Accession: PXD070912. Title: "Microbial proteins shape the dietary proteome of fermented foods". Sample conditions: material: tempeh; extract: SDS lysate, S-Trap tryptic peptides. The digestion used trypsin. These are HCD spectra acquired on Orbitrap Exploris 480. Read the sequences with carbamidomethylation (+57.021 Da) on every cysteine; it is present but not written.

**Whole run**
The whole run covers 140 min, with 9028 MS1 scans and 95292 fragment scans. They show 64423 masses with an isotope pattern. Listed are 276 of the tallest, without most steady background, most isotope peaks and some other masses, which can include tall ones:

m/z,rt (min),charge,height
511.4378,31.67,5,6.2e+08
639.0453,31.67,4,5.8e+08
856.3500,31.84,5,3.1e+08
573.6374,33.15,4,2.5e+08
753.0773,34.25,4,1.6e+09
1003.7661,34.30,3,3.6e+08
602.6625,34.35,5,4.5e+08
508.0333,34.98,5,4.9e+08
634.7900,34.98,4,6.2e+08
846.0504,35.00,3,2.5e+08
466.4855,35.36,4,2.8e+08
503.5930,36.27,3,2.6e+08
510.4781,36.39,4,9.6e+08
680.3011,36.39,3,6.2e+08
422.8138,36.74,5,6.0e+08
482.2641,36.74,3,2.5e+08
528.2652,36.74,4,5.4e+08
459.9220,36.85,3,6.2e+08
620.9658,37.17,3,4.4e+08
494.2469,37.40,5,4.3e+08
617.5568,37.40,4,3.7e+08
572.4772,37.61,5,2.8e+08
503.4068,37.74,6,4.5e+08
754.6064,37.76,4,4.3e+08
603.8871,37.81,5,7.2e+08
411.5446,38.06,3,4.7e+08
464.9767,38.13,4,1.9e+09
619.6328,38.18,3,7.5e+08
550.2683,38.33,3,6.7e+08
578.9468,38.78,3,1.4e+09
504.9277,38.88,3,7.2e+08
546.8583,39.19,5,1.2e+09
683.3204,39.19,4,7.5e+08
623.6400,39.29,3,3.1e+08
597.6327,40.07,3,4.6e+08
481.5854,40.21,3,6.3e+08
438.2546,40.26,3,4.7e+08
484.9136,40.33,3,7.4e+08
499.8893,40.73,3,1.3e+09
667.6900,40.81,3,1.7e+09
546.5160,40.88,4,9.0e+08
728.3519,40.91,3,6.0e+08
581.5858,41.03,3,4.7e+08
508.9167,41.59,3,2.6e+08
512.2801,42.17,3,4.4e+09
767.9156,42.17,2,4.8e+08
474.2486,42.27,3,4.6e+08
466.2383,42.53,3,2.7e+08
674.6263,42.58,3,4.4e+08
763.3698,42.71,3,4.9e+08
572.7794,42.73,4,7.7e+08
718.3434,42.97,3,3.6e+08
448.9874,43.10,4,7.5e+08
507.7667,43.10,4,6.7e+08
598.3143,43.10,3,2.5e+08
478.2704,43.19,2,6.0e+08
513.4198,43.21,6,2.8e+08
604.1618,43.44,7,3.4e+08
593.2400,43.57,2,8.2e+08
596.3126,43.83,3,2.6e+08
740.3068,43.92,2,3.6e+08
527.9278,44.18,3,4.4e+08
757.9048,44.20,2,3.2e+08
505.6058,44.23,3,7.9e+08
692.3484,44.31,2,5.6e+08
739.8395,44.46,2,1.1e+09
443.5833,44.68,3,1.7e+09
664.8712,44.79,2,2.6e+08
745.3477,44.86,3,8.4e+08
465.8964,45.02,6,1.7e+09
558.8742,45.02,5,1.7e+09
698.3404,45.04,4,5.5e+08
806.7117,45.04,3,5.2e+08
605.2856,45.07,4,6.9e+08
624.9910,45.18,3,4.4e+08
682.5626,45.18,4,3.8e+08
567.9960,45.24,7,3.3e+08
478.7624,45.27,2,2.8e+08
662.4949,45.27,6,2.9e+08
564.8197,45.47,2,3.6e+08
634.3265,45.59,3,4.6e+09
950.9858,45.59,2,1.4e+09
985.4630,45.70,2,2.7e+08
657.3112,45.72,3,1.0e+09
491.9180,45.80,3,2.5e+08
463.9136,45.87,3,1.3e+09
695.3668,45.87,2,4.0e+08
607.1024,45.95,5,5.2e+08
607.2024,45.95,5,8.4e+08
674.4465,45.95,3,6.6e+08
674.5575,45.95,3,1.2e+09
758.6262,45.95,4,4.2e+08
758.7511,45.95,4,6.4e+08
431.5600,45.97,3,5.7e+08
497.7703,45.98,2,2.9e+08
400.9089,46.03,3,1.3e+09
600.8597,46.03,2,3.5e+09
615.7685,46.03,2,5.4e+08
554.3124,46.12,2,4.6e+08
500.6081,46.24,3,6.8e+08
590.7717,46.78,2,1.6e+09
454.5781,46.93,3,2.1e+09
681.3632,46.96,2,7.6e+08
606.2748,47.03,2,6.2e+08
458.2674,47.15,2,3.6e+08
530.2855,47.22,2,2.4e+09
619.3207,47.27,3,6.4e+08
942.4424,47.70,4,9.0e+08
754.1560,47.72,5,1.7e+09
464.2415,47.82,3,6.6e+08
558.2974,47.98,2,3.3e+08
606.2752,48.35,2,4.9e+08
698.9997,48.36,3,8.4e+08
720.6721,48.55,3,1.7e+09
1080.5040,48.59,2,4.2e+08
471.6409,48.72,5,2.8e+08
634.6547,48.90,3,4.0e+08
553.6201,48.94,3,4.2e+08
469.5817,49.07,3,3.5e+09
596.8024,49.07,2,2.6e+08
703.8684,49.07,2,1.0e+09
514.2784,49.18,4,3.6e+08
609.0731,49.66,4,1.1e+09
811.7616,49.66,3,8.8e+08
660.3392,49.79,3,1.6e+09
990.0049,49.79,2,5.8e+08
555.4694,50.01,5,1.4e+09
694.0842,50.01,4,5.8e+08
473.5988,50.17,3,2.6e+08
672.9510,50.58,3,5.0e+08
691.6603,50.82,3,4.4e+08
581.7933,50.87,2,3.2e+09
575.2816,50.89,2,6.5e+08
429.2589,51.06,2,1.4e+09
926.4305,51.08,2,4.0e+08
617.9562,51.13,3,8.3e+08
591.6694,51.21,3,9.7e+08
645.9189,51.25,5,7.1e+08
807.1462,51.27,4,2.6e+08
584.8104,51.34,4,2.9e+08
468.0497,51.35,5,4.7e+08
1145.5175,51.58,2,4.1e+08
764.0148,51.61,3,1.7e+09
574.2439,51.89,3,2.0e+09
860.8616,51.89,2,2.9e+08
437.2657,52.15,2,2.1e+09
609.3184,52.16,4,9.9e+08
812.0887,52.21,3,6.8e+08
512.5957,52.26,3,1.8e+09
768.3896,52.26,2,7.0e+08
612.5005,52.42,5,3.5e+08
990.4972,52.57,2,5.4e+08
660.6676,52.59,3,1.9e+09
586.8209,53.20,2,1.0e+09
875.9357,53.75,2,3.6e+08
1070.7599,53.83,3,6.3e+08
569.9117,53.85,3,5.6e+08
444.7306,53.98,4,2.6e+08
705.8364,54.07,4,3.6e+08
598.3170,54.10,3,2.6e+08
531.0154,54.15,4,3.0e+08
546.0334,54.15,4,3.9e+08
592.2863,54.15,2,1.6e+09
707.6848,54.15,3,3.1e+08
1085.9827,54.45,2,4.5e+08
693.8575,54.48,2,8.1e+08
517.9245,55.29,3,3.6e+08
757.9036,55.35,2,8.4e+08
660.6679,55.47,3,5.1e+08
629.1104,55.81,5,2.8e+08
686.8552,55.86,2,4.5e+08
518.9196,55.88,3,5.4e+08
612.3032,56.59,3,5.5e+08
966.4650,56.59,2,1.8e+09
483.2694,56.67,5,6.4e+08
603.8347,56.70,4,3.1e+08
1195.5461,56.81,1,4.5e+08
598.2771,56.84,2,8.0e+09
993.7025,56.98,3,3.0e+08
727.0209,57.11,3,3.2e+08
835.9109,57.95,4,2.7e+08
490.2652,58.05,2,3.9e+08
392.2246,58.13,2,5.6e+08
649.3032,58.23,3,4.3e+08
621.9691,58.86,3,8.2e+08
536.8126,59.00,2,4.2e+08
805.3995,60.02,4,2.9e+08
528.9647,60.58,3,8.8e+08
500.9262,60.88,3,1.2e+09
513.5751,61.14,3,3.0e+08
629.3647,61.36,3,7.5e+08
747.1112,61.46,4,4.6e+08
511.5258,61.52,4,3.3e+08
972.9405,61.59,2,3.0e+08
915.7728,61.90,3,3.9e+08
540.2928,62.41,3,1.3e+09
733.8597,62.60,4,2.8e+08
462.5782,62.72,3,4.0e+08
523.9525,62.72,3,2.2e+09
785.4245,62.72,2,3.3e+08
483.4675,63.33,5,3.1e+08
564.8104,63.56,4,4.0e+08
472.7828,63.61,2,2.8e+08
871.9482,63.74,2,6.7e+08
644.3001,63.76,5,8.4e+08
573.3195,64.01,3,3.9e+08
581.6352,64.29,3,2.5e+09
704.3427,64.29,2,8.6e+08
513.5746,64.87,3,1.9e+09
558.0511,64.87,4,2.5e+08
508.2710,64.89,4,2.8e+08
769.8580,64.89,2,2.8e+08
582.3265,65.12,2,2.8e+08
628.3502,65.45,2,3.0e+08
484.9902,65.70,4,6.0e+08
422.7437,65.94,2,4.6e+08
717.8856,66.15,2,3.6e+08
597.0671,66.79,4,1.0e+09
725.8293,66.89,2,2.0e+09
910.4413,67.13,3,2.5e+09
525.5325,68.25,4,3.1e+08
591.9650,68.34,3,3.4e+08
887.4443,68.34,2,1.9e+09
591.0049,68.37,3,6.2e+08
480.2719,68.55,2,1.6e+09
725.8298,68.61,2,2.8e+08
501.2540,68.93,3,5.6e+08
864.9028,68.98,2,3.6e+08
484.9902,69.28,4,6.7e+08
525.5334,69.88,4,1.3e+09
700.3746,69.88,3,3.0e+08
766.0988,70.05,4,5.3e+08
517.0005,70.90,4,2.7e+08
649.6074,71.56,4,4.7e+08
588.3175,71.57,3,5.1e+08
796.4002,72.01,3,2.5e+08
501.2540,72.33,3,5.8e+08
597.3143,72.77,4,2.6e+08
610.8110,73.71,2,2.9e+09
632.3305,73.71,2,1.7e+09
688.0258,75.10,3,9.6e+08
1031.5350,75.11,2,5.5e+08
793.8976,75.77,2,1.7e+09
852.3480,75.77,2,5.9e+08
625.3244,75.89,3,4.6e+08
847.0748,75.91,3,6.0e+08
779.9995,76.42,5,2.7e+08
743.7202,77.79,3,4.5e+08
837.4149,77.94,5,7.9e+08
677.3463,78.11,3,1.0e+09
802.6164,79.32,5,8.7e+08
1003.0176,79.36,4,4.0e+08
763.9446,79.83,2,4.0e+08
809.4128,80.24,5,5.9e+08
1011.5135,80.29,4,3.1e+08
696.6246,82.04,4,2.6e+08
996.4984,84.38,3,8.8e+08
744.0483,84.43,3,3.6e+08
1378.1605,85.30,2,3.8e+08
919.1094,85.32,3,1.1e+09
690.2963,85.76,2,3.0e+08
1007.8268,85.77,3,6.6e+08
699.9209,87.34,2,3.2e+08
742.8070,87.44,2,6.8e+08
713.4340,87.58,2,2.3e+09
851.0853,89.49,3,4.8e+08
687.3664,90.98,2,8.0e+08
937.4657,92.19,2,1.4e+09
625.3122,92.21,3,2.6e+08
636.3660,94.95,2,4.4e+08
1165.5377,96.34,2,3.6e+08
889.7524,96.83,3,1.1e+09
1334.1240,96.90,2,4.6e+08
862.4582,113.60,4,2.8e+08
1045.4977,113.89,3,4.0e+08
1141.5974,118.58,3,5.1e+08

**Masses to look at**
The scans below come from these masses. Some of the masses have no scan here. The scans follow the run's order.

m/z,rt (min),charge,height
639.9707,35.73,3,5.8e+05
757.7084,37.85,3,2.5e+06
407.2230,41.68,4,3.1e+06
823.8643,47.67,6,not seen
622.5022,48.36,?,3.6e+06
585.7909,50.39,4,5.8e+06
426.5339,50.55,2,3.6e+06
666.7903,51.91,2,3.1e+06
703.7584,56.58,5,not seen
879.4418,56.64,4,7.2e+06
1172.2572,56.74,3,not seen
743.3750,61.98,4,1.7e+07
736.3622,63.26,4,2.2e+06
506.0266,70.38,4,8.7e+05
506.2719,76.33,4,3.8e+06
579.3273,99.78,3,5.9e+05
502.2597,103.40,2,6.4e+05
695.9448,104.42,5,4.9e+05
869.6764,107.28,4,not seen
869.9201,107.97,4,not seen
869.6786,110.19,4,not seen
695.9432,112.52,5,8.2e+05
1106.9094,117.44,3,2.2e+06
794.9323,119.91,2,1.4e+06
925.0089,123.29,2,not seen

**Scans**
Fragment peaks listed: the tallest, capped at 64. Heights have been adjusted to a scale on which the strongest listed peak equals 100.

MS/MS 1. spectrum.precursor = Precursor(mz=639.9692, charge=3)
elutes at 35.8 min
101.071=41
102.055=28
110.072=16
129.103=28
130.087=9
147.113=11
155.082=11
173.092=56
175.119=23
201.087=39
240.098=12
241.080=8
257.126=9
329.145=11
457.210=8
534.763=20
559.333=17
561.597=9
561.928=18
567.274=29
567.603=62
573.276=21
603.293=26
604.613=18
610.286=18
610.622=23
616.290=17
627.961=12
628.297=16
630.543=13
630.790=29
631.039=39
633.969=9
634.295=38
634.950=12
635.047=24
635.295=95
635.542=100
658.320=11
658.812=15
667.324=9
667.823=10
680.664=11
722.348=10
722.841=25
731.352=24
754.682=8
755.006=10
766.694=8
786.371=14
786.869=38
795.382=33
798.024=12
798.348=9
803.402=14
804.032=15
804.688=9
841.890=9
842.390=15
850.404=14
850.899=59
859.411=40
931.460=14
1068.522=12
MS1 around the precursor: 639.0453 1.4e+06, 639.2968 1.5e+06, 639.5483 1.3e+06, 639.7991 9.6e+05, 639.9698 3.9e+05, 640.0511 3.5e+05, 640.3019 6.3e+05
Candidates, best first:
1. AEQQQQHHQEDQQKR (99%)
Fragment matches: 101.071 [immonium Q]; 102.055 [immonium E]; 110.072 [immonium H]; 173.092 [a2]; 175.119 [y1]; 201.087 [b2]; 257.126 [int QQ]; 329.145 [b3]; 534.763 [y8^2]; 559.333 [y4]; 573.276 [y13^3]; 603.293 [y9^2]; 616.290 [y14^3]; 633.969 [prec-H2O^3]; 634.295 [prec-NH3^3]; 658.320 [y10-H2O^2]; 658.812 [y10-NH3^2]; 667.324 [y10^2]; 667.823 [y10^2 M+1]; 722.348 [y11-H2O^2]; 722.841 [y11-NH3^2]; 731.352 [y11^2]; 786.371 [y6-NH3]; 786.869 [y12-NH3^2]; 795.382 [y12^2]; 803.402 [y6]; 850.404 [y13-H2O^2]; 850.899 [y13-NH3^2]; 859.411 [y13^2]; 931.460 [y7]; 1068.522 [y8]

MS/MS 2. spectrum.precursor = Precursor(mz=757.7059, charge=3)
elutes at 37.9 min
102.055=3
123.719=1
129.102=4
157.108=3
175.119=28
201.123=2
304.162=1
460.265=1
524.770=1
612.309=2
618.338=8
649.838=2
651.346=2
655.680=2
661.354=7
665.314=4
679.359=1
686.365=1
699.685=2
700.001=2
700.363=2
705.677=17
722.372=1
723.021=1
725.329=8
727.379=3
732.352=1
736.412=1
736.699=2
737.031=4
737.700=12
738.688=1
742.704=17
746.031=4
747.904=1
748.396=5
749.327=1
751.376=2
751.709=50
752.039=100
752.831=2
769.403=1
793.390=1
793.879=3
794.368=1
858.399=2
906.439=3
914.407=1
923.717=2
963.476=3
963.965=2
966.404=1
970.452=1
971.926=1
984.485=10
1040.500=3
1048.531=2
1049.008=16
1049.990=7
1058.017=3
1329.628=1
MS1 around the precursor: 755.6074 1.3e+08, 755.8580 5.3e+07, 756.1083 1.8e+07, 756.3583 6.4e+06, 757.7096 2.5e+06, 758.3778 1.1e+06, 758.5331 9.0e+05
Candidates, best first:
1. CEEGQIPRPRPQHPERER (50%)
Fragment matches: 102.055 [immonium E]; 157.108 [y1-H2O]; 175.119 [y1]; 304.162 [y2]; 460.265 [y3]; 524.770 [y8^2]; 612.309 [b10^2]; 618.338 [y15^3]; 651.346 [y10^2]; 661.354 [y16^3]; 686.365 [y5]; 751.709 [prec-H2O^3]; 752.039 [prec-NH3^3]; 769.403 [y12-NH3^2]; 793.390 [b13^2]; 906.439 [b15^2]; 970.452 [b8]; 984.485 [b16^2]; 1040.500 [b17-NH3^2]; 1048.531 [y8]; 1049.008 [b17^2]

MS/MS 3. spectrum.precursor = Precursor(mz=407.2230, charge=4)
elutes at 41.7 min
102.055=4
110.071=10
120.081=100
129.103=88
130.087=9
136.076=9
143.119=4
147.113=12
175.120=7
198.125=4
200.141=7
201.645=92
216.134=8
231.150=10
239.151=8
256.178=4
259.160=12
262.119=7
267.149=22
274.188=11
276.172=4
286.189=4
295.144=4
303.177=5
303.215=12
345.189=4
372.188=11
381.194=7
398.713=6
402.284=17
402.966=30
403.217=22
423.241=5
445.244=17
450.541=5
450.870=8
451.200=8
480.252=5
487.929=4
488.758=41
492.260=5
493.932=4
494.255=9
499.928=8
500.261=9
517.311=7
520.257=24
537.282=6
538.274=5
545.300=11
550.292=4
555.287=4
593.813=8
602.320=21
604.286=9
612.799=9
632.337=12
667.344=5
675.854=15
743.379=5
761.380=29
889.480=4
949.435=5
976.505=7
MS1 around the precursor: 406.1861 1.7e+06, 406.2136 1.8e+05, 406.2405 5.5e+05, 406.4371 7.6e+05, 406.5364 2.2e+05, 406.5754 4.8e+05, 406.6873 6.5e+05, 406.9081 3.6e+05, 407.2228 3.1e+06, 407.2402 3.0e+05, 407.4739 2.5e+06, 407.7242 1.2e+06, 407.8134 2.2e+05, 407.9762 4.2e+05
Candidates, best first:
1. KLFNFSKEDDVRK (75%)
Fragment matches: 102.055 [immonium E]; 120.081 [immonium F]; 129.103 [y1-H2O]; 130.087 [y1-NH3]; 147.113 [y1]; 198.125 [int SK-H2O]; 201.645 [y3^2]; 216.134 [int SK]; 256.178 [int VR]; 259.160 [y4^2]; 262.119 [int FN]; 286.189 [y2-NH3]; 303.215 [y2]; 372.188 [y6-H2O^2]; 381.194 [y6^2]; 402.284 [y3]; 402.966 [prec-NH3^4]; 403.217 [prec-NH3^4 M+1]; 445.244 [y7^2]; 488.758 [y8^2]; 493.932 [b12^3]; 499.928 [y12^3]; 500.261 [y12^3 M+1]; 517.311 [y4]; 555.287 [b9^2]; 604.286 [b10-NH3^2]; 612.799 [b10^2]; 632.337 [y5]; 761.380 [y6]; 889.480 [y7]; 976.505 [y8]

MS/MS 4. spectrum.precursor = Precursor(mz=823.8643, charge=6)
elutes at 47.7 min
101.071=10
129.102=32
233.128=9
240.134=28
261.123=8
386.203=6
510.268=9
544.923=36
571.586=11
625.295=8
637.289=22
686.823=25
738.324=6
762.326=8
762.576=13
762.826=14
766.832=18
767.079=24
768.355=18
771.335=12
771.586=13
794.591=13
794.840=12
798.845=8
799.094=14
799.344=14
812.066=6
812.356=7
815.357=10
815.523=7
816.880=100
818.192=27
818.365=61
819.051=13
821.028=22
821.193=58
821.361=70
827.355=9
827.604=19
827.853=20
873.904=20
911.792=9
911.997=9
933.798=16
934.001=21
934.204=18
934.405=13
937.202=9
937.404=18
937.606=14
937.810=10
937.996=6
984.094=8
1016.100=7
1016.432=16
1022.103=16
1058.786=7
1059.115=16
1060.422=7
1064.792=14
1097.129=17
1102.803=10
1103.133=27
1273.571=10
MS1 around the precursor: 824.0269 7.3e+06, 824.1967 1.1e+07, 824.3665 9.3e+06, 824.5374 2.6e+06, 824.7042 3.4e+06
Candidates, best first: not identified

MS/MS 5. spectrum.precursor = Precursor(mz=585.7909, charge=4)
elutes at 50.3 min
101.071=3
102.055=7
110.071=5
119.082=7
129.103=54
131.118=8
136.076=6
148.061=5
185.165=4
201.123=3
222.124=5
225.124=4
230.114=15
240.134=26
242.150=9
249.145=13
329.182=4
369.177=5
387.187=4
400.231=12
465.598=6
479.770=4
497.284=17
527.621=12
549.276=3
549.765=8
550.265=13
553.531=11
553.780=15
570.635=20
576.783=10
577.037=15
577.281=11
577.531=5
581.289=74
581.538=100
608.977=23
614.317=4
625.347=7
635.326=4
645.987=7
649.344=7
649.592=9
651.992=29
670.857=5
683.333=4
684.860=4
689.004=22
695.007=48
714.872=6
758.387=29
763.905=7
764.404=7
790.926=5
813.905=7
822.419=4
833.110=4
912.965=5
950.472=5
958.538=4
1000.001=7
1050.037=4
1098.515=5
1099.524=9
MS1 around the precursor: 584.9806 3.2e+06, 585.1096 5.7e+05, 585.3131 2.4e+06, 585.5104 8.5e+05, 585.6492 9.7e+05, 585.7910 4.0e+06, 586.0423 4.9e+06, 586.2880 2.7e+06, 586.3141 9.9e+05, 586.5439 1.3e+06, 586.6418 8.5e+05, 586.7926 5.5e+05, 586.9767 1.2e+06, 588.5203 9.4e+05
Candidates, best first:
1. EKEEDEGEQPRPFPFPRPR (55%)
Fragment matches: 101.071 [immonium Q]; 102.055 [a1]; 240.134 [b2-H2O]; 369.177 [b3-H2O]; 387.187 [b3]; 465.598 [y11^3]; 527.621 [y13^3]; 553.531 [y18^4]; 553.780 [y18^4 M+1]; 570.635 [y14^3]; 581.289 [prec-H2O^4]; 581.538 [prec-NH3^4]; 608.977 [y15^3]; 625.347 [y10-NH3^2]; 651.992 [y16^3]; 695.007 [y17^3]; 790.926 [y13^2]; 912.965 [y15^2]

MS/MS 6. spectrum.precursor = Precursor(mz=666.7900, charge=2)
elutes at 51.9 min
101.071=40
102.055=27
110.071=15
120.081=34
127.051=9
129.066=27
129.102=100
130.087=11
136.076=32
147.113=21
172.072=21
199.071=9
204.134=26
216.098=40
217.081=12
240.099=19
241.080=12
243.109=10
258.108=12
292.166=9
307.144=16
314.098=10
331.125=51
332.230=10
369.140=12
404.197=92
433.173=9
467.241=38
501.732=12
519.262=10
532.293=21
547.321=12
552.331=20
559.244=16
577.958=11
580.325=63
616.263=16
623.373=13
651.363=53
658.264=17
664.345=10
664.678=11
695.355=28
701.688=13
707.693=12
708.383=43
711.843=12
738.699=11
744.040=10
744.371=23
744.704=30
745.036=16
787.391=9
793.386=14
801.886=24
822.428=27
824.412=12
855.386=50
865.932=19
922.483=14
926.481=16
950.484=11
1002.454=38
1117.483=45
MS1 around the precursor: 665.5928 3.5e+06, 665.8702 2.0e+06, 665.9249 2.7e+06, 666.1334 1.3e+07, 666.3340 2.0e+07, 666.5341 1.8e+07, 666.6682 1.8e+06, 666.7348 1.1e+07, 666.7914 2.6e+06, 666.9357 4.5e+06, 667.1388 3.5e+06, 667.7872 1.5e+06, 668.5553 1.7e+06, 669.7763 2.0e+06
Candidates, best first:
1. TNDFCYKPCK (99%)
Fragment matches: 120.081 [immonium F]; 129.102 [y1-H2O]; 130.087 [y1-NH3]; 136.076 [immonium Y]; 147.113 [y1]; 199.071 [b2-NH3]; 216.098 [b2]; 307.144 [y2]; 314.098 [b3-NH3]; 331.125 [b3]; 404.197 [y3]; 501.732 [y7^2]; 532.293 [y4]; 559.244 [y8^2]; 616.263 [y9^2]; 695.355 [y5]; 855.386 [y6]; 1002.454 [y7]; 1117.483 [y8]

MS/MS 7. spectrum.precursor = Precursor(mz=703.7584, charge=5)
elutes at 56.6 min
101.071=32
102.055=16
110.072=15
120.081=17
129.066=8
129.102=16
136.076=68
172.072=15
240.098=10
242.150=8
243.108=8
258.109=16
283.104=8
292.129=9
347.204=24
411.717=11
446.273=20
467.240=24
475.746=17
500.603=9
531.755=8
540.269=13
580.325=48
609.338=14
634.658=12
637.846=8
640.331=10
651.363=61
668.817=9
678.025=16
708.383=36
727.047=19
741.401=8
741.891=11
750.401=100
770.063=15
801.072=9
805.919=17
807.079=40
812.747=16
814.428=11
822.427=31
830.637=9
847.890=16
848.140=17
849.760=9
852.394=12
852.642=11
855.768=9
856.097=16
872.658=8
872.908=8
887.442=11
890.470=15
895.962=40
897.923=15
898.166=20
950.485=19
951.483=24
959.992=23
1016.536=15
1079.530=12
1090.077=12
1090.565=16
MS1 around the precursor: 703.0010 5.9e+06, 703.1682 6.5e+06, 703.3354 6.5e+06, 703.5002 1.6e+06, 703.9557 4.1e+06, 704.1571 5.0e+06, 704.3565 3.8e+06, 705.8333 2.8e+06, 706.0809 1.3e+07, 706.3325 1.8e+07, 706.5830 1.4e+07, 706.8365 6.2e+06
Candidates, best first:
1. RFYLAGNQEQEFLQYQPQKQQGGTQSQKGK (99%)
Fragment matches: 101.071 [immonium Q]; 102.055 [immonium E]; 120.081 [immonium F]; 129.066 [int AG]; 129.102 [y1-H2O]; 136.076 [immonium Y]; 172.072 [int GN]; 240.098 [int QE-H2O]; 242.150 [int LQ]; 243.108 [int NQ]; 258.109 [int QE]; 292.129 [int QY]; 411.717 [b7^2]; 467.240 [b3]; 475.746 [b8^2]; 500.603 [y14^3]; 531.755 [b9-NH3^2]; 540.269 [b9^2]; 580.325 [b4]; 637.846 [y12^2]; 640.331 [y17^3]; 651.363 [b5]; 668.817 [b11^2]; 678.025 [y18^3]; 708.383 [b6]; 727.047 [y19^3]; 741.401 [y14-H2O^2]; 741.891 [y14-NH3^2]; 750.401 [y14^2]; 770.063 [y20^3]; 805.919 [y15-NH3^2]; 812.747 [y21^3]; 814.428 [y15^2]; 822.427 [b7]; 855.768 [y22^3]; 856.097 [y22^3 M+1]; 887.442 [y16-NH3^2]; 890.470 [y9]; 895.962 [y16^2]; 950.485 [b8]; 951.483 [y17-NH3^2]; 959.992 [y17^2]; 1016.536 [y18^2]; 1079.530 [b9]; 1090.077 [y19^2]

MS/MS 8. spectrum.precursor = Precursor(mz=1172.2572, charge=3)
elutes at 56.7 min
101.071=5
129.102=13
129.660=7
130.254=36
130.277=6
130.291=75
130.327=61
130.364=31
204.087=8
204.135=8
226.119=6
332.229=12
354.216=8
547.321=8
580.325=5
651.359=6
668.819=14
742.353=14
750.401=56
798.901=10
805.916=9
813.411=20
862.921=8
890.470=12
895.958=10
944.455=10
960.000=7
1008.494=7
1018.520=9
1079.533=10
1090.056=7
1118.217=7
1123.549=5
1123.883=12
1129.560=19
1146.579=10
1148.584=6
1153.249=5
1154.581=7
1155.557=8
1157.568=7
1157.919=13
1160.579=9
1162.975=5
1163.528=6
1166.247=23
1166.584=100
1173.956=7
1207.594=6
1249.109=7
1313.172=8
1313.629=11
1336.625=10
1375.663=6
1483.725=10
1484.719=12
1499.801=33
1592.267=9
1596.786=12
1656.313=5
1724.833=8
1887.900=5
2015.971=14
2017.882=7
Same neutral mass as scan 7, at another charge and at about the same time. Recurring here: scan 7's b5, b9, b11^2, y9, y14^2, y16^2, y17^2 and y19^2.
Candidates, best first:
1. RFYLAGNQEQEFLQYQPQKQQGGTQSQKGK (99%)
Fragment matches: 101.071 [immonium Q]; 129.102 [y1-H2O]; 204.135 [y2]; 226.119 [int QP]; 332.229 [y3]; 354.216 [int PQK]; 547.321 [y5]; 580.325 [b4]; 651.359 [b5]; 668.819 [b11^2]; 742.353 [b12^2]; 750.401 [y14^2]; 798.901 [b13^2]; 805.916 [y15-NH3^2]; 862.921 [b14^2]; 890.470 [y9]; 895.958 [y16^2]; 944.455 [b15^2]; 960.000 [y17^2]; 1008.494 [b16^2]; 1018.520 [y10]; 1079.533 [b9]; 1090.056 [y19^2]; 1129.560 [y11-NH3]; 1146.579 [y11]; 1154.581 [y20^2]; 1166.247 [prec-H2O^3]; 1166.584 [prec-NH3^3]; 1207.594 [b10]; 1249.109 [b20^2]; 1313.172 [b21^2]; 1336.625 [b11]; 1483.725 [b12]; 1484.719 [b25^2]; 1499.801 [y14]; 1592.267 [b27^2]; 1596.786 [b13]; 1656.313 [b28^2]; 1724.833 [b14]; 1887.900 [b15]; 2015.971 [b16]

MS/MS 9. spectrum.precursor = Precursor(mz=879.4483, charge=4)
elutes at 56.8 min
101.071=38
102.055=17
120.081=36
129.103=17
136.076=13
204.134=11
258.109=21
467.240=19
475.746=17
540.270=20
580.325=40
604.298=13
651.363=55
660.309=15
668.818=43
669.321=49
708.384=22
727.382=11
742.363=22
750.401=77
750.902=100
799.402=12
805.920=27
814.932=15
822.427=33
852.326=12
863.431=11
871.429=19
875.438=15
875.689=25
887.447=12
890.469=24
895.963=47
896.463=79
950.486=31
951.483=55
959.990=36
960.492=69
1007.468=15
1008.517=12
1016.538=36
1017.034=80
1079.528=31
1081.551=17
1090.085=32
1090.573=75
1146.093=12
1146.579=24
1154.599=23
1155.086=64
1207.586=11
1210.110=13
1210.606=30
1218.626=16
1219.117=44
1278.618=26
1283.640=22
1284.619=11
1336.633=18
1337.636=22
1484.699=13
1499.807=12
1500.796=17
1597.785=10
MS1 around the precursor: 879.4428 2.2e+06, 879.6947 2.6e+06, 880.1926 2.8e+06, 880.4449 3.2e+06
The same neutral mass as scan 7, at another charge and at about the same time. Recurring here: that scan's b9, b9^2, b11^2, y9, y14^2, y16^2, y17^2 and y18^2.
Candidates, best first:
1. RFYLAGNQEQEFLQYQPQKQQGGTQSQKGK (99%)
Fragment matches: 101.071 [immonium Q]; 102.055 [immonium E]; 120.081 [immonium F]; 129.103 [y1-H2O]; 136.076 [immonium Y]; 204.134 [y2]; 258.109 [int QE]; 467.240 [b3]; 475.746 [b8^2]; 540.270 [b9^2]; 580.325 [b4]; 604.298 [b10^2]; 651.363 [b5]; 660.309 [b11-NH3^2]; 668.818 [b11^2]; 669.321 [b11^2 M+1]; 708.384 [b6]; 742.363 [b12^2]; 750.401 [y14^2]; 750.902 [y14^2 M+1]; 805.920 [y15-NH3^2]; 822.427 [b7]; 887.447 [y16-NH3^2]; 890.469 [y9]; 895.963 [y16^2]; 896.463 [y16^2 M+1]; 950.486 [b8]; 951.483 [y17-NH3^2]; 959.990 [y17^2]; 960.492 [y17^2 M+1]; 1016.538 [y18^2]; 1017.034 [y18^2 M+1]; 1079.528 [b9]; 1081.551 [y19-NH3^2]; 1146.579 [y11]; 1154.599 [y20^2]; 1207.586 [b10]; 1210.110 [y21-NH3^2]; 1210.606 [y21-NH3^2 M+1]; 1218.626 [y21^2]; 1219.117 [y21^2 M+1]; 1336.633 [b11]; 1337.636 [b11 M+1]; 1499.807 [y14]; 1597.785 [y28-NH3^2]

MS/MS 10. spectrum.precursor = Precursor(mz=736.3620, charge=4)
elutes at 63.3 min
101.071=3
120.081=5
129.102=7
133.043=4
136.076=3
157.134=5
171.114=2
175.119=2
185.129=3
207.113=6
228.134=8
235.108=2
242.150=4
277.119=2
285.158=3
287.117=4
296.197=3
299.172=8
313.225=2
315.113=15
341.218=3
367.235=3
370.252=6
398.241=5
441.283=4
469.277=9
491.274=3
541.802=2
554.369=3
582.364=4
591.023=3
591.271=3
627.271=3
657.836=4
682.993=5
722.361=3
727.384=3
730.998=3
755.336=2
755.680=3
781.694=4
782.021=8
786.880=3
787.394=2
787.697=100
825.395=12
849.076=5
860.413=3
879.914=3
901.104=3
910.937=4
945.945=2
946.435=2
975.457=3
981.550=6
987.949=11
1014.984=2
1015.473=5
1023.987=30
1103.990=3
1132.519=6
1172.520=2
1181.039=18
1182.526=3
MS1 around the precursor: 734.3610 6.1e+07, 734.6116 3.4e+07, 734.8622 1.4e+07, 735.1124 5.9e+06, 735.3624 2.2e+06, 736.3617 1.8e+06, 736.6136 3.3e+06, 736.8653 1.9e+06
Candidates, best first:
1. GALGVAIPGCPETFEEPQEQSNRRGSR (99%)
Fragment matches: 101.071 [a2]; 120.081 [immonium F]; 133.043 [immonium C(cam)]; 157.134 [int AL-CO]; 171.114 [int LG]; 175.119 [y1]; 185.129 [int AL]; 228.134 [int GVA]; 242.150 [b3]; 277.119 [int FE]; 299.172 [b4]; 315.113 [int PGC]; 341.218 [int ALGV]; 398.241 [b5]; 441.283 [a6]; 469.277 [b6]; 554.369 [a7]; 582.364 [b7]; 657.836 [y11^2]; 682.993 [y17^3]; 722.361 [y12^2]; 755.336 [y19^3]; 786.880 [y13^2]; 787.697 [y20^3]; 825.395 [y21^3]; 849.076 [y22^3]; 860.413 [y14^2]; 901.104 [y24^3]; 910.937 [y15^2]; 975.457 [y16^2]; 1014.984 [y17-H2O^2]; 1015.473 [y17-NH3^2]; 1023.987 [y17^2]; 1103.990 [y18^2]; 1132.519 [y19^2]; 1172.520 [y20-NH3^2]; 1181.039 [y20^2]

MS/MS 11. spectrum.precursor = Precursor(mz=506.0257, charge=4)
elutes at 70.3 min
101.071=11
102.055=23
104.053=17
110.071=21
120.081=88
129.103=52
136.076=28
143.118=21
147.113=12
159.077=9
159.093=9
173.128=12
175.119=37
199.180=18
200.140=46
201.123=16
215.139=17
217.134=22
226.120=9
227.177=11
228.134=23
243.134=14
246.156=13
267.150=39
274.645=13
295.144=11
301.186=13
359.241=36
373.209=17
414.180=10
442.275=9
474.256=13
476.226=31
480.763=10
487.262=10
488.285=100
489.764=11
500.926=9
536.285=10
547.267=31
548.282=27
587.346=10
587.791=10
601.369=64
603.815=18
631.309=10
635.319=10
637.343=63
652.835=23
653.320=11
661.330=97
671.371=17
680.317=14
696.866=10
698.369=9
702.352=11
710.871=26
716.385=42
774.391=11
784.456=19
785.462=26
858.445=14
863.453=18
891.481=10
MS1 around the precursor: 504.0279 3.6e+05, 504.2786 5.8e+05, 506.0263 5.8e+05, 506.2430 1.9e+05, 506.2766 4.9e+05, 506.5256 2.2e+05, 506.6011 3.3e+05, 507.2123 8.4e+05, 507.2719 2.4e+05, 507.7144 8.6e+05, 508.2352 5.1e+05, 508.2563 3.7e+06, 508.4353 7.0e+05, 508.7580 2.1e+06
Candidates, best first:
1. NIKHNGNISLDDVIEIAR (99%)
Fragment matches: 102.055 [immonium E]; 110.071 [immonium H]; 175.119 [y1]; 200.140 [a2]; 228.134 [b2]; 246.156 [y2]; 301.186 [y5^2]; 359.241 [y3]; 488.285 [y4]; 489.764 [b9^2]; 601.369 [y5]; 603.815 [b11^2]; 661.330 [b12^2]; 702.352 [b13-NH3^2]; 710.871 [b13^2]; 891.481 [b8]

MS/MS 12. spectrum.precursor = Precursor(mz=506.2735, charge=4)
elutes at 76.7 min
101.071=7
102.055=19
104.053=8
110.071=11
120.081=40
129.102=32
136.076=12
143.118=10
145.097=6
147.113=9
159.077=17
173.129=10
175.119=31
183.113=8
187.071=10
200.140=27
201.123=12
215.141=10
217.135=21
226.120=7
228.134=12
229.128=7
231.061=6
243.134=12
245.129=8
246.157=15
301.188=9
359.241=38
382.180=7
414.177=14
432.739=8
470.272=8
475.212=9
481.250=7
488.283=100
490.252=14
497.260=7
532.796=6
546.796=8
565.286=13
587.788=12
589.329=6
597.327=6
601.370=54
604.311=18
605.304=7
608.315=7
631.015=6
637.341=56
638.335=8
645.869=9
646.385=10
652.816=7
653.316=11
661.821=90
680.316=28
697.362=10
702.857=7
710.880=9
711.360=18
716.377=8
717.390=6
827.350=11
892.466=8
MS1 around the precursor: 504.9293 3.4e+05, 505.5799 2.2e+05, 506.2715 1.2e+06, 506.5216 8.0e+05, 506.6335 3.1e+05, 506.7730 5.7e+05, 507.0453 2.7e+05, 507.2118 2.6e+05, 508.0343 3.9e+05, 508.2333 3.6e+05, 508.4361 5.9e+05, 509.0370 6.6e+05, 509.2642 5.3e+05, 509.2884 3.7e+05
Relative to scan 11, the neutral mass is about 0.99 Da heavier. Recurring here: scan 11's b2, y1, y2, y3, y4, y5 and y5^2. Shifted by that mass, divided by the ion's charge: scan 11's b8 to 892.466, b9^2 to 490.252, b11^2 to 604.311, b12^2 to 661.821, b13^2 to 711.360.
Candidates, best first:
1. NIKHN[+0.9840]GNISLDDVIEIAR (85%)
2. N[+0.9840]IKHNGNISLDDVIEIAR (5%)
Fragment matches (best match): 102.055 [immonium E]; 110.071 [immonium H]; 173.129 [int IS-CO]; 175.119 [y1]; 183.113 [int IS-H2O]; 200.140 [a2]; 201.123 [int IS]; 215.141 [int IE-CO]; 228.134 [b2]; 229.128 [y2-NH3]; 231.061 [int DD]; 243.134 [int IE]; 246.157 [y2]; 301.188 [y5^2]; 359.241 [y3]; 470.272 [y4-H2O]; 481.250 [b9-H2O^2]; 488.283 [y4]; 490.252 [b9^2]; 546.796 [b10^2]; 601.370 [y5]; 604.311 [b11^2]; 608.315 [b5]; 652.816 [b12-H2O^2]; 653.316 [b12-H2O^2 M+1]; 661.821 [b12^2]; 711.360 [b13^2]; 892.466 [b8]

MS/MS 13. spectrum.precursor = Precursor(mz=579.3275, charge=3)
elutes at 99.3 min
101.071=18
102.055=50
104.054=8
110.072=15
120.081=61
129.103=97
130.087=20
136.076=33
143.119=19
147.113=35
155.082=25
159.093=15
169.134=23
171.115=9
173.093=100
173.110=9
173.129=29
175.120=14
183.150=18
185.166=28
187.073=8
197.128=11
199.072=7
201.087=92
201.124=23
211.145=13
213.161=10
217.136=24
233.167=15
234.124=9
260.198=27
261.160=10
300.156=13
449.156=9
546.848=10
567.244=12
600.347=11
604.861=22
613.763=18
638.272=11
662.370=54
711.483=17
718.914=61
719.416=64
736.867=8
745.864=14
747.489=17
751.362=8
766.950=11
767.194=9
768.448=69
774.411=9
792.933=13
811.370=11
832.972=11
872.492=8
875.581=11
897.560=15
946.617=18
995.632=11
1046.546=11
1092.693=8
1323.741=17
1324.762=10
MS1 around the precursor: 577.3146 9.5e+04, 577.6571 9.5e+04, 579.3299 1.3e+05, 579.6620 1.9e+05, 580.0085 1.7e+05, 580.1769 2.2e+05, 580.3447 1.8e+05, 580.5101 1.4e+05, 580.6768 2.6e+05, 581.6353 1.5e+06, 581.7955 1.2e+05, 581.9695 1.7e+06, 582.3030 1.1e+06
Candidates, best first:
1. AEVIDDFAKFNLLLK (99%)
Fragment matches: 102.055 [immonium E]; 120.081 [immonium F]; 129.103 [y1-H2O]; 130.087 [y1-NH3]; 147.113 [y1]; 173.093 [a2]; 185.166 [int VI-CO]; 201.087 [b2]; 213.161 [int VI]; 260.198 [y2]; 300.156 [b3]; 604.861 [y10^2]; 662.370 [y11^2]; 718.914 [y12^2]; 719.416 [y12^2 M+1]; 747.489 [y6]; 768.448 [y13^2]; 832.972 [y14^2]; 875.581 [y7]; 946.617 [y8]; 1323.741 [y11]

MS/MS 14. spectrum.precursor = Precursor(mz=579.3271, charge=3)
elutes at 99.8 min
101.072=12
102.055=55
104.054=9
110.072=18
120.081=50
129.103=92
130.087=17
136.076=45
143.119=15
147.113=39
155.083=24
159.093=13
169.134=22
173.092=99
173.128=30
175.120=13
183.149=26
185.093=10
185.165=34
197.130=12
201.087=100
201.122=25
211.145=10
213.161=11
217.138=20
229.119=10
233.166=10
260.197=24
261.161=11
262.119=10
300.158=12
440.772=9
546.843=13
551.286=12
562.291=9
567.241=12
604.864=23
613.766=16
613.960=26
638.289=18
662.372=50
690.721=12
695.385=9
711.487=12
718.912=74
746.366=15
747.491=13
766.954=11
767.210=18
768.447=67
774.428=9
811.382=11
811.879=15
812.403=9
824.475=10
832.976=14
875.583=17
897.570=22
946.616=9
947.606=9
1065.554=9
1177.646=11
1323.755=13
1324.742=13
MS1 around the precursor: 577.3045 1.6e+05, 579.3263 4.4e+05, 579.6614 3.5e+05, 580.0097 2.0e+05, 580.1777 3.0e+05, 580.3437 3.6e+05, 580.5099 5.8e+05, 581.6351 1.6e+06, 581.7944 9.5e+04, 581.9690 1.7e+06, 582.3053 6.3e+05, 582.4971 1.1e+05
The same precursor as scan 13 and at about the same time. Shared peaks include scan 13's y7, y8, y10^2, y11, y11^2, y12^2, y13^2 and y14^2.
Candidates, best first:
1. AEVIDDFAKFNLLLK (99%)
Fragment matches: 102.055 [immonium E]; 120.081 [immonium F]; 129.103 [y1-H2O]; 130.087 [y1-NH3]; 147.113 [y1]; 173.092 [a2]; 185.165 [int VI-CO]; 201.087 [b2]; 213.161 [int VI]; 229.119 [int EV]; 260.197 [y2]; 262.119 [int FN]; 300.158 [b3]; 604.864 [y10^2]; 662.372 [y11^2]; 718.912 [y12^2]; 747.491 [y6]; 768.447 [y13^2]; 824.475 [y14-NH3^2]; 832.976 [y14^2]; 875.583 [y7]; 946.616 [y8]; 1323.755 [y11]

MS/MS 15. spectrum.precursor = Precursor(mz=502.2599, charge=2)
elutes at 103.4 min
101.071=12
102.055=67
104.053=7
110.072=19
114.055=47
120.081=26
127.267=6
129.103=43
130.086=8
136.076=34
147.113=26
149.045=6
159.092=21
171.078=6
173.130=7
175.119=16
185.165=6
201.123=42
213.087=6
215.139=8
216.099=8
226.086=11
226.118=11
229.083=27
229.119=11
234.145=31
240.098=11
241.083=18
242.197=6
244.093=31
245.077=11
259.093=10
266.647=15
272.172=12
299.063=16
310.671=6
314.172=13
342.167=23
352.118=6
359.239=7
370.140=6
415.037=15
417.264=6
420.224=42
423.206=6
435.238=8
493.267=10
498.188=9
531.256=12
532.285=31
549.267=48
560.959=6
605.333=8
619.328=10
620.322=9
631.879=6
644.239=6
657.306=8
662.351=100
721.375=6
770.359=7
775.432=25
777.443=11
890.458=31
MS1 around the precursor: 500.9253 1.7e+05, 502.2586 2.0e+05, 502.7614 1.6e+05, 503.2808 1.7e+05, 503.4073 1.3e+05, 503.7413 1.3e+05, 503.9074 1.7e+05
Candidates, best first:
1. [+42.0106]-ADLLEWSK (99%)
Fragment matches: 102.055 [immonium E]; 114.055 [b1]; 129.103 [y1-H2O]; 130.086 [y1-NH3]; 147.113 [y1]; 159.092 [immonium W]; 201.123 [int DL-CO]; 229.083 [b2]; 229.119 [int DL]; 234.145 [y2]; 314.172 [a3]; 342.167 [b3]; 420.224 [y3]; 531.256 [y4-H2O]; 549.267 [y4]; 662.351 [y5]; 775.432 [y6]; 890.458 [y7]

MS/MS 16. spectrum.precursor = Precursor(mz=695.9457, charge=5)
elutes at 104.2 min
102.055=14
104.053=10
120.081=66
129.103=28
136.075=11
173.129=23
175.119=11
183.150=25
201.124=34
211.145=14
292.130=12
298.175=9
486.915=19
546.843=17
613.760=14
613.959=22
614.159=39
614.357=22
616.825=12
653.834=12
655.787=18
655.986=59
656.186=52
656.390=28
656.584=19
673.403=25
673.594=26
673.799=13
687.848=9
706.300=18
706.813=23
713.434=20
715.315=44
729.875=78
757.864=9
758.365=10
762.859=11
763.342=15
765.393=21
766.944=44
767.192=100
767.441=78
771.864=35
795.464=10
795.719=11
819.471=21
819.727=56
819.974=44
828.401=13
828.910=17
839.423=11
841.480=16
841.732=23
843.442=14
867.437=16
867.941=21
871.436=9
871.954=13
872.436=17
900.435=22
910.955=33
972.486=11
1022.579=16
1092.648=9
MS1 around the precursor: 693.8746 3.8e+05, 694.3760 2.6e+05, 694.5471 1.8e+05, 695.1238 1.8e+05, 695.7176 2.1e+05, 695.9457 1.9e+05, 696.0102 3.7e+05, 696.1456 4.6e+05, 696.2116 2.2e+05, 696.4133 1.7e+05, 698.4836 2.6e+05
Candidates, best first:
1. GKRQQEEENEGGSILSGFAPEFLEHAFVVDR (90%)
Fragment matches: 102.055 [immonium E]; 120.081 [immonium F]; 175.119 [y1]; 292.130 [int SGF]; 486.915 [y12^3]; 616.825 [y10^2]; 706.300 [b13-H2O^2]; 706.813 [b13-NH3^2]; 715.315 [b13^2]; 729.875 [y12^2]; 762.859 [b14-H2O^2]; 763.342 [b14-NH3^2]; 765.393 [y13^2]; 771.864 [b14^2]; 828.401 [b15^2]; 828.910 [b15^2 M+1]; 843.442 [y7]; 867.437 [y15^2]; 867.941 [y15^2 M+1]; 900.435 [b17^2]; 910.955 [y16^2]; 972.486 [y8]

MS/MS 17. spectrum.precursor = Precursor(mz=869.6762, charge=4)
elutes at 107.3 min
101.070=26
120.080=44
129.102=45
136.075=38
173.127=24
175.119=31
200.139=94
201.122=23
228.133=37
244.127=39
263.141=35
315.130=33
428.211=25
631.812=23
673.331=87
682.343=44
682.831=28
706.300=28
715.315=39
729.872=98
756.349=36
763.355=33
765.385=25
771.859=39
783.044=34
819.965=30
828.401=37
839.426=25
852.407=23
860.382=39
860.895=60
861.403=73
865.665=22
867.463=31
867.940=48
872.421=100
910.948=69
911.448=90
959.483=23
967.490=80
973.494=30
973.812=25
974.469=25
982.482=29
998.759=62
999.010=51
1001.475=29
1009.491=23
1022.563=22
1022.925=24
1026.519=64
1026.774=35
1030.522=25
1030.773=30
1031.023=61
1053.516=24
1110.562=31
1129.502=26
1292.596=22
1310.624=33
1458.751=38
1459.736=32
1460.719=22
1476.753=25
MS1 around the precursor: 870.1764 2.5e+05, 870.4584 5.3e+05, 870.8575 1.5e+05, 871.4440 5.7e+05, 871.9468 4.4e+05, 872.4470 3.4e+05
The same neutral mass as scan 16, at another charge, but 3 min later. The peaks in common include scan 16's b13^2, b14^2, b15^2, y1, y12^2, y13^2 and y16^2.
Candidates, best first:
1. GKRQQEEENEGGSILSGFAPEFLEHAFVVDR (60%)
Fragment matches: 101.070 [immonium Q]; 120.080 [immonium F]; 175.119 [y1]; 673.331 [b19^3]; 715.315 [b13^2]; 729.872 [y12^2]; 763.355 [b14-NH3^2]; 765.385 [y13^2]; 771.859 [b14^2]; 828.401 [b15^2]; 910.948 [y16^2]; 911.448 [y16^2 M+1]; 967.490 [y17^2]; 1009.491 [b19^2]; 1310.624 [y24^2]; 1458.751 [y12]

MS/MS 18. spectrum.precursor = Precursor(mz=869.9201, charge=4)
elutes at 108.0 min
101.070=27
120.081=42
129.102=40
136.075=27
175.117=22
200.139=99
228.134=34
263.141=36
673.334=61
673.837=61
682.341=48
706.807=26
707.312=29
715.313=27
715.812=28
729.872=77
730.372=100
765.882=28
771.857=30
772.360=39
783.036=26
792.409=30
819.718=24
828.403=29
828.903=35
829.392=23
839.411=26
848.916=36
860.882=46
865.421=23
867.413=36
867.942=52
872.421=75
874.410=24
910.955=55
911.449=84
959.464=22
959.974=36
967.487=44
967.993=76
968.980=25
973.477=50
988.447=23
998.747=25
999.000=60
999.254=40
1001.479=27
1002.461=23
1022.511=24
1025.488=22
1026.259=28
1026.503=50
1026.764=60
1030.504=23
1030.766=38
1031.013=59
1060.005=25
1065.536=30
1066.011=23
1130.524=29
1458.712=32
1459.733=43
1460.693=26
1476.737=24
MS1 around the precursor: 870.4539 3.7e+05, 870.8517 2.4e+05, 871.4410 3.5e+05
Candidates, best first: unknown

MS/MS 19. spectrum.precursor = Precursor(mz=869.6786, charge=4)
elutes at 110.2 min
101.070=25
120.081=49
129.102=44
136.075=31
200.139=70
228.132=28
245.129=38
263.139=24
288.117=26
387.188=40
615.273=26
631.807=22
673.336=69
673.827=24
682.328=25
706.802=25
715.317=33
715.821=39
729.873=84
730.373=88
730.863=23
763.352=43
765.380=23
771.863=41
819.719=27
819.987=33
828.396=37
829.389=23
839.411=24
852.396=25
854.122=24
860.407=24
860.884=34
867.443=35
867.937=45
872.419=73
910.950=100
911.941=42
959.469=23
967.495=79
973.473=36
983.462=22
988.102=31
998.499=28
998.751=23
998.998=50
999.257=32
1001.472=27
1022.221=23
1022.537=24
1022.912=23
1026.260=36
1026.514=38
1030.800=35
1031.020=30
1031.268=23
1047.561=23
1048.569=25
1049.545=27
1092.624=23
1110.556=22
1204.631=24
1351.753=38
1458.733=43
The same neutral mass as scan 16, in a different charge state, but 6 min later. Recurring here: that scan's b13^2, b14^2, b15^2, y12^2, y13^2, y15^2 and y16^2.
Candidates, best first:
1. GKRQQEEENEGGSILSGFAPEFLEHAFVVDR (60%)
Fragment matches: 101.070 [immonium Q]; 120.081 [immonium F]; 673.336 [b19^3]; 706.802 [b13-NH3^2]; 715.317 [b13^2]; 715.821 [b13^2 M+1]; 729.873 [y12^2]; 730.373 [y12^2 M+1]; 763.352 [b14-NH3^2]; 765.380 [y13^2]; 771.863 [b14^2]; 828.396 [b15^2]; 839.411 [b7-NH3]; 867.443 [y15^2]; 867.937 [y15^2 M+1]; 910.950 [y16^2]; 967.495 [y17^2]; 1458.733 [y12]

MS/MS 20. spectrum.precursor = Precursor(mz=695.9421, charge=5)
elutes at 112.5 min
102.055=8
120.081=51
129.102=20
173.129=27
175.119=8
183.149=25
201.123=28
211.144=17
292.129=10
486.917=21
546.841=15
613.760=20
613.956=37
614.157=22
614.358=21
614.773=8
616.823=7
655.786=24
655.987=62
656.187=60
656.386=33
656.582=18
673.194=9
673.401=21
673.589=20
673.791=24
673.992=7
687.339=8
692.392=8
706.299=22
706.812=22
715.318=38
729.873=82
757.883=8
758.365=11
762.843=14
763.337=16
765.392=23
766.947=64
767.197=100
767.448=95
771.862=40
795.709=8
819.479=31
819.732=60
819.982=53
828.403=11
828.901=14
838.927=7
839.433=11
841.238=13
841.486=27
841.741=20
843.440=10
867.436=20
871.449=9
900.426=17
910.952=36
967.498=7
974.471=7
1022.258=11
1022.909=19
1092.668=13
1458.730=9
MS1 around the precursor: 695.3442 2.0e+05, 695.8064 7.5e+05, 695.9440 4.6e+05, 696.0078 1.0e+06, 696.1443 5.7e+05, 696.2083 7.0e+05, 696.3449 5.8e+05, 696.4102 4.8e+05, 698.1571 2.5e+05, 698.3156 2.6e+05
Same precursor as scan 16, but 8 min later. The peaks in common include scan 16's y1, y7, y10^2, y12^2, y12^3, y13^2, y15^2 and y16^2.
Candidates, best first:
1. GKRQQEEENEGGSILSGFAPEFLEHAFVVDR (90%)
Fragment matches: 102.055 [immonium E]; 120.081 [immonium F]; 175.119 [y1]; 292.129 [int SGF]; 486.917 [y12^3]; 614.773 [b10^2]; 616.823 [y10^2]; 706.812 [b13-NH3^2]; 715.318 [b13^2]; 729.873 [y12^2]; 765.392 [y13^2]; 771.862 [b14^2]; 828.403 [b15^2]; 828.901 [b15^2 M+1]; 838.927 [y14^2]; 839.433 [y14^2 M+1]; 843.440 [y7]; 867.436 [y15^2]; 900.426 [b17^2]; 910.952 [y16^2]; 967.498 [y17^2]; 1458.730 [y12]

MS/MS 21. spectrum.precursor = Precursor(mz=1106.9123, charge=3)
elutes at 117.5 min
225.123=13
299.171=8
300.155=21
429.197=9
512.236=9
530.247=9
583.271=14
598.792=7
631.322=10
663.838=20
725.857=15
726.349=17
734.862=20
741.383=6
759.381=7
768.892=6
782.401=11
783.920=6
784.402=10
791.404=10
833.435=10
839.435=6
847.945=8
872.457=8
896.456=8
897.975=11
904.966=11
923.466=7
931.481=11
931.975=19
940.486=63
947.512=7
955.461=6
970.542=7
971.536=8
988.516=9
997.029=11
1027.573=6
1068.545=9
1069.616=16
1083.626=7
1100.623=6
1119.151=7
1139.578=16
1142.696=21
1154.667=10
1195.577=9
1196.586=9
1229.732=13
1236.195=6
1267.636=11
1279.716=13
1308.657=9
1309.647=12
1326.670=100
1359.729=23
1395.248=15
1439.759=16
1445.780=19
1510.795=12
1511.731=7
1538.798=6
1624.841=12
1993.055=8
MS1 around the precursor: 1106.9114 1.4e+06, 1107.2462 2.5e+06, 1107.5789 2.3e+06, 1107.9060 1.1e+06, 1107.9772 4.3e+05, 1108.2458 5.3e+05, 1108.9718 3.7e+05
Candidates, best first:
1. [+42.0106]-SLGETACSYAALILHEDGISVTADKISTLLK (90%)
Fragment matches: 225.123 [b2-H2O]; 300.155 [b3]; 429.197 [b4]; 512.236 [b5-H2O]; 530.247 [b5]; 583.271 [b6-H2O]; 970.542 [y18^2]; 1083.626 [y20^2]; 1119.151 [y21^2]; 1154.667 [y22^2]; 1236.195 [y23^2]; 1279.716 [y24^2]; 1359.729 [y25^2]; 1395.248 [y26^2]; 1445.780 [y27^2]; 1538.798 [y29^2]

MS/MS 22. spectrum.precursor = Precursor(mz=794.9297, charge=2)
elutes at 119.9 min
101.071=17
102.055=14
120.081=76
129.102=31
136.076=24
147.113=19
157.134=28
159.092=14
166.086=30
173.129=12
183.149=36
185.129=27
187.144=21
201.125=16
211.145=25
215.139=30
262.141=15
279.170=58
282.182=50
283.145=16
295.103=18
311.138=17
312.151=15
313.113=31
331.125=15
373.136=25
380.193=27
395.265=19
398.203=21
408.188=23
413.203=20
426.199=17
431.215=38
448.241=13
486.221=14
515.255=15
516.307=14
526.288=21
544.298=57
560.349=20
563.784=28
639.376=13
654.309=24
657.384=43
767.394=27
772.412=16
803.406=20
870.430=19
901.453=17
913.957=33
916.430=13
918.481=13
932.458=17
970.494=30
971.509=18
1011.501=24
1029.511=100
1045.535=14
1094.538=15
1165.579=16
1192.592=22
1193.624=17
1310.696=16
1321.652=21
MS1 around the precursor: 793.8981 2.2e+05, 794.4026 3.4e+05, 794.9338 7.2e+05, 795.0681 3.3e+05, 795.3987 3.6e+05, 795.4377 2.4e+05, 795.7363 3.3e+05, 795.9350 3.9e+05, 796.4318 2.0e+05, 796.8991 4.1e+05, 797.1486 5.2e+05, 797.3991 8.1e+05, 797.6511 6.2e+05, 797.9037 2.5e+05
Candidates, best first:
1. ITDTLIDEQPLAIF (99%)
Fragment matches: 101.071 [immonium Q]; 102.055 [immonium E]; 120.081 [immonium F]; 157.134 [int LA-CO]; 166.086 [y1]; 183.149 [int PL-CO]; 185.129 [int LA]; 187.144 [a2]; 211.145 [int PL]; 215.139 [b2]; 279.170 [y2]; 282.182 [int PLA]; 373.136 [int DEQ]; 395.265 [int PLAI]; 413.203 [b4-H2O]; 431.215 [b4]; 486.221 [int IDEQ]; 516.307 [a5]; 526.288 [b5-H2O]; 544.298 [b5]; 560.349 [y5]; 639.376 [b6-H2O]; 657.384 [b6]; 772.412 [b7]; 901.453 [b8]; 1011.501 [b9-H2O]; 1029.511 [b9]; 1310.696 [b12]

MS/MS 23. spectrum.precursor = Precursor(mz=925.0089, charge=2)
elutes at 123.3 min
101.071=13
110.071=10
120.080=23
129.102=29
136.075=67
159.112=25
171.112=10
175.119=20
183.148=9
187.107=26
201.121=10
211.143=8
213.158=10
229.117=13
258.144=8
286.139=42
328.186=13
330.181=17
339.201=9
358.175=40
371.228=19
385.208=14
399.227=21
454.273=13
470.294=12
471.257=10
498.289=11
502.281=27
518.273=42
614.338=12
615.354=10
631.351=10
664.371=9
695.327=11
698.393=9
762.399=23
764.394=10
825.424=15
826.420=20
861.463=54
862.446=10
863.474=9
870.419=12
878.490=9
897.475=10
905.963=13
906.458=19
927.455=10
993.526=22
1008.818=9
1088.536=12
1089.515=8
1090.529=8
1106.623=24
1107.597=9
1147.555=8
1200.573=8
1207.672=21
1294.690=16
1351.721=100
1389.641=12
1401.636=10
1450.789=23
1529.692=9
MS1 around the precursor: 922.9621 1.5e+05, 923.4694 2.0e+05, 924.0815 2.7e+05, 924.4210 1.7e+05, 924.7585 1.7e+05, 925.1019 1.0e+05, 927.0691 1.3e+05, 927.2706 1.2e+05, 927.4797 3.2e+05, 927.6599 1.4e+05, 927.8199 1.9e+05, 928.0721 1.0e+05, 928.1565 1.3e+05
Candidates, best first:
1. GLDLVGSTLDTLTAFLGR (99%)
Fragment matches: 120.080 [immonium F]; 171.112 [b2]; 175.119 [y1]; 258.144 [a3]; 286.139 [b3]; 328.186 [int DLV]; 371.228 [a4]; 385.208 [int DLVG]; 399.227 [b4]; 470.294 [a5]; 498.289 [b5]; 664.371 [y6]; 993.526 [y9]; 1106.623 [y10]; 1207.672 [y11]; 1294.690 [y12]; 1351.721 [y13]; 1450.789 [y14]

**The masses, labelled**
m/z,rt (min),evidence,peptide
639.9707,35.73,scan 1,AEQQQQHHQEDQQKR
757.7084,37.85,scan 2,CEEGQIPRPRPQHPERER (only a guess)
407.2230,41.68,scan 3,KLFNFSKEDDVRK (uncertain)
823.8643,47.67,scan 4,not assigned
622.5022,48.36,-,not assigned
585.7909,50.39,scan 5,EKEEDEGEQPRPFPFPRPR (uncertain)
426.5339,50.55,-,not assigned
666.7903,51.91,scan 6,TNDFCYKPCK
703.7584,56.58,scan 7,RFYLAGNQEQEFLQYQPQKQQGGTQSQKGK
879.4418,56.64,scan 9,RFYLAGNQEQEFLQYQPQKQQGGTQSQKGK
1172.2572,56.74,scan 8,RFYLAGNQEQEFLQYQPQKQQGGTQSQKGK
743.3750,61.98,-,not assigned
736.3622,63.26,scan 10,GALGVAIPGCPETFEEPQEQSNRRGSR
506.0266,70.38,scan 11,NIKHNGNISLDDVIEIAR
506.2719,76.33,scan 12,NIKHN[+0.9840]GNISLDDVIEIAR (site uncertain)
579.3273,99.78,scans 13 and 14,AEVIDDFAKFNLLLK
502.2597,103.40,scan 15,[+42.0106]-ADLLEWSK
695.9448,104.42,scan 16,GKRQQEEENEGGSILSGFAPEFLEHAFVVDR
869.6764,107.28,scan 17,GKRQQEEENEGGSILSGFAPEFLEHAFVVDR (uncertain)
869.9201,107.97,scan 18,not assigned
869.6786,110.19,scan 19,GKRQQEEENEGGSILSGFAPEFLEHAFVVDR (uncertain)
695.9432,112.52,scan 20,GKRQQEEENEGGSILSGFAPEFLEHAFVVDR
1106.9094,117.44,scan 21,[+42.0106]-SLGETACSYAALILHEDGISVTADKISTLLK
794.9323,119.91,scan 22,ITDTLIDEQPLAIF
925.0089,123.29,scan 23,GLDLVGSTLDTLTAFLGR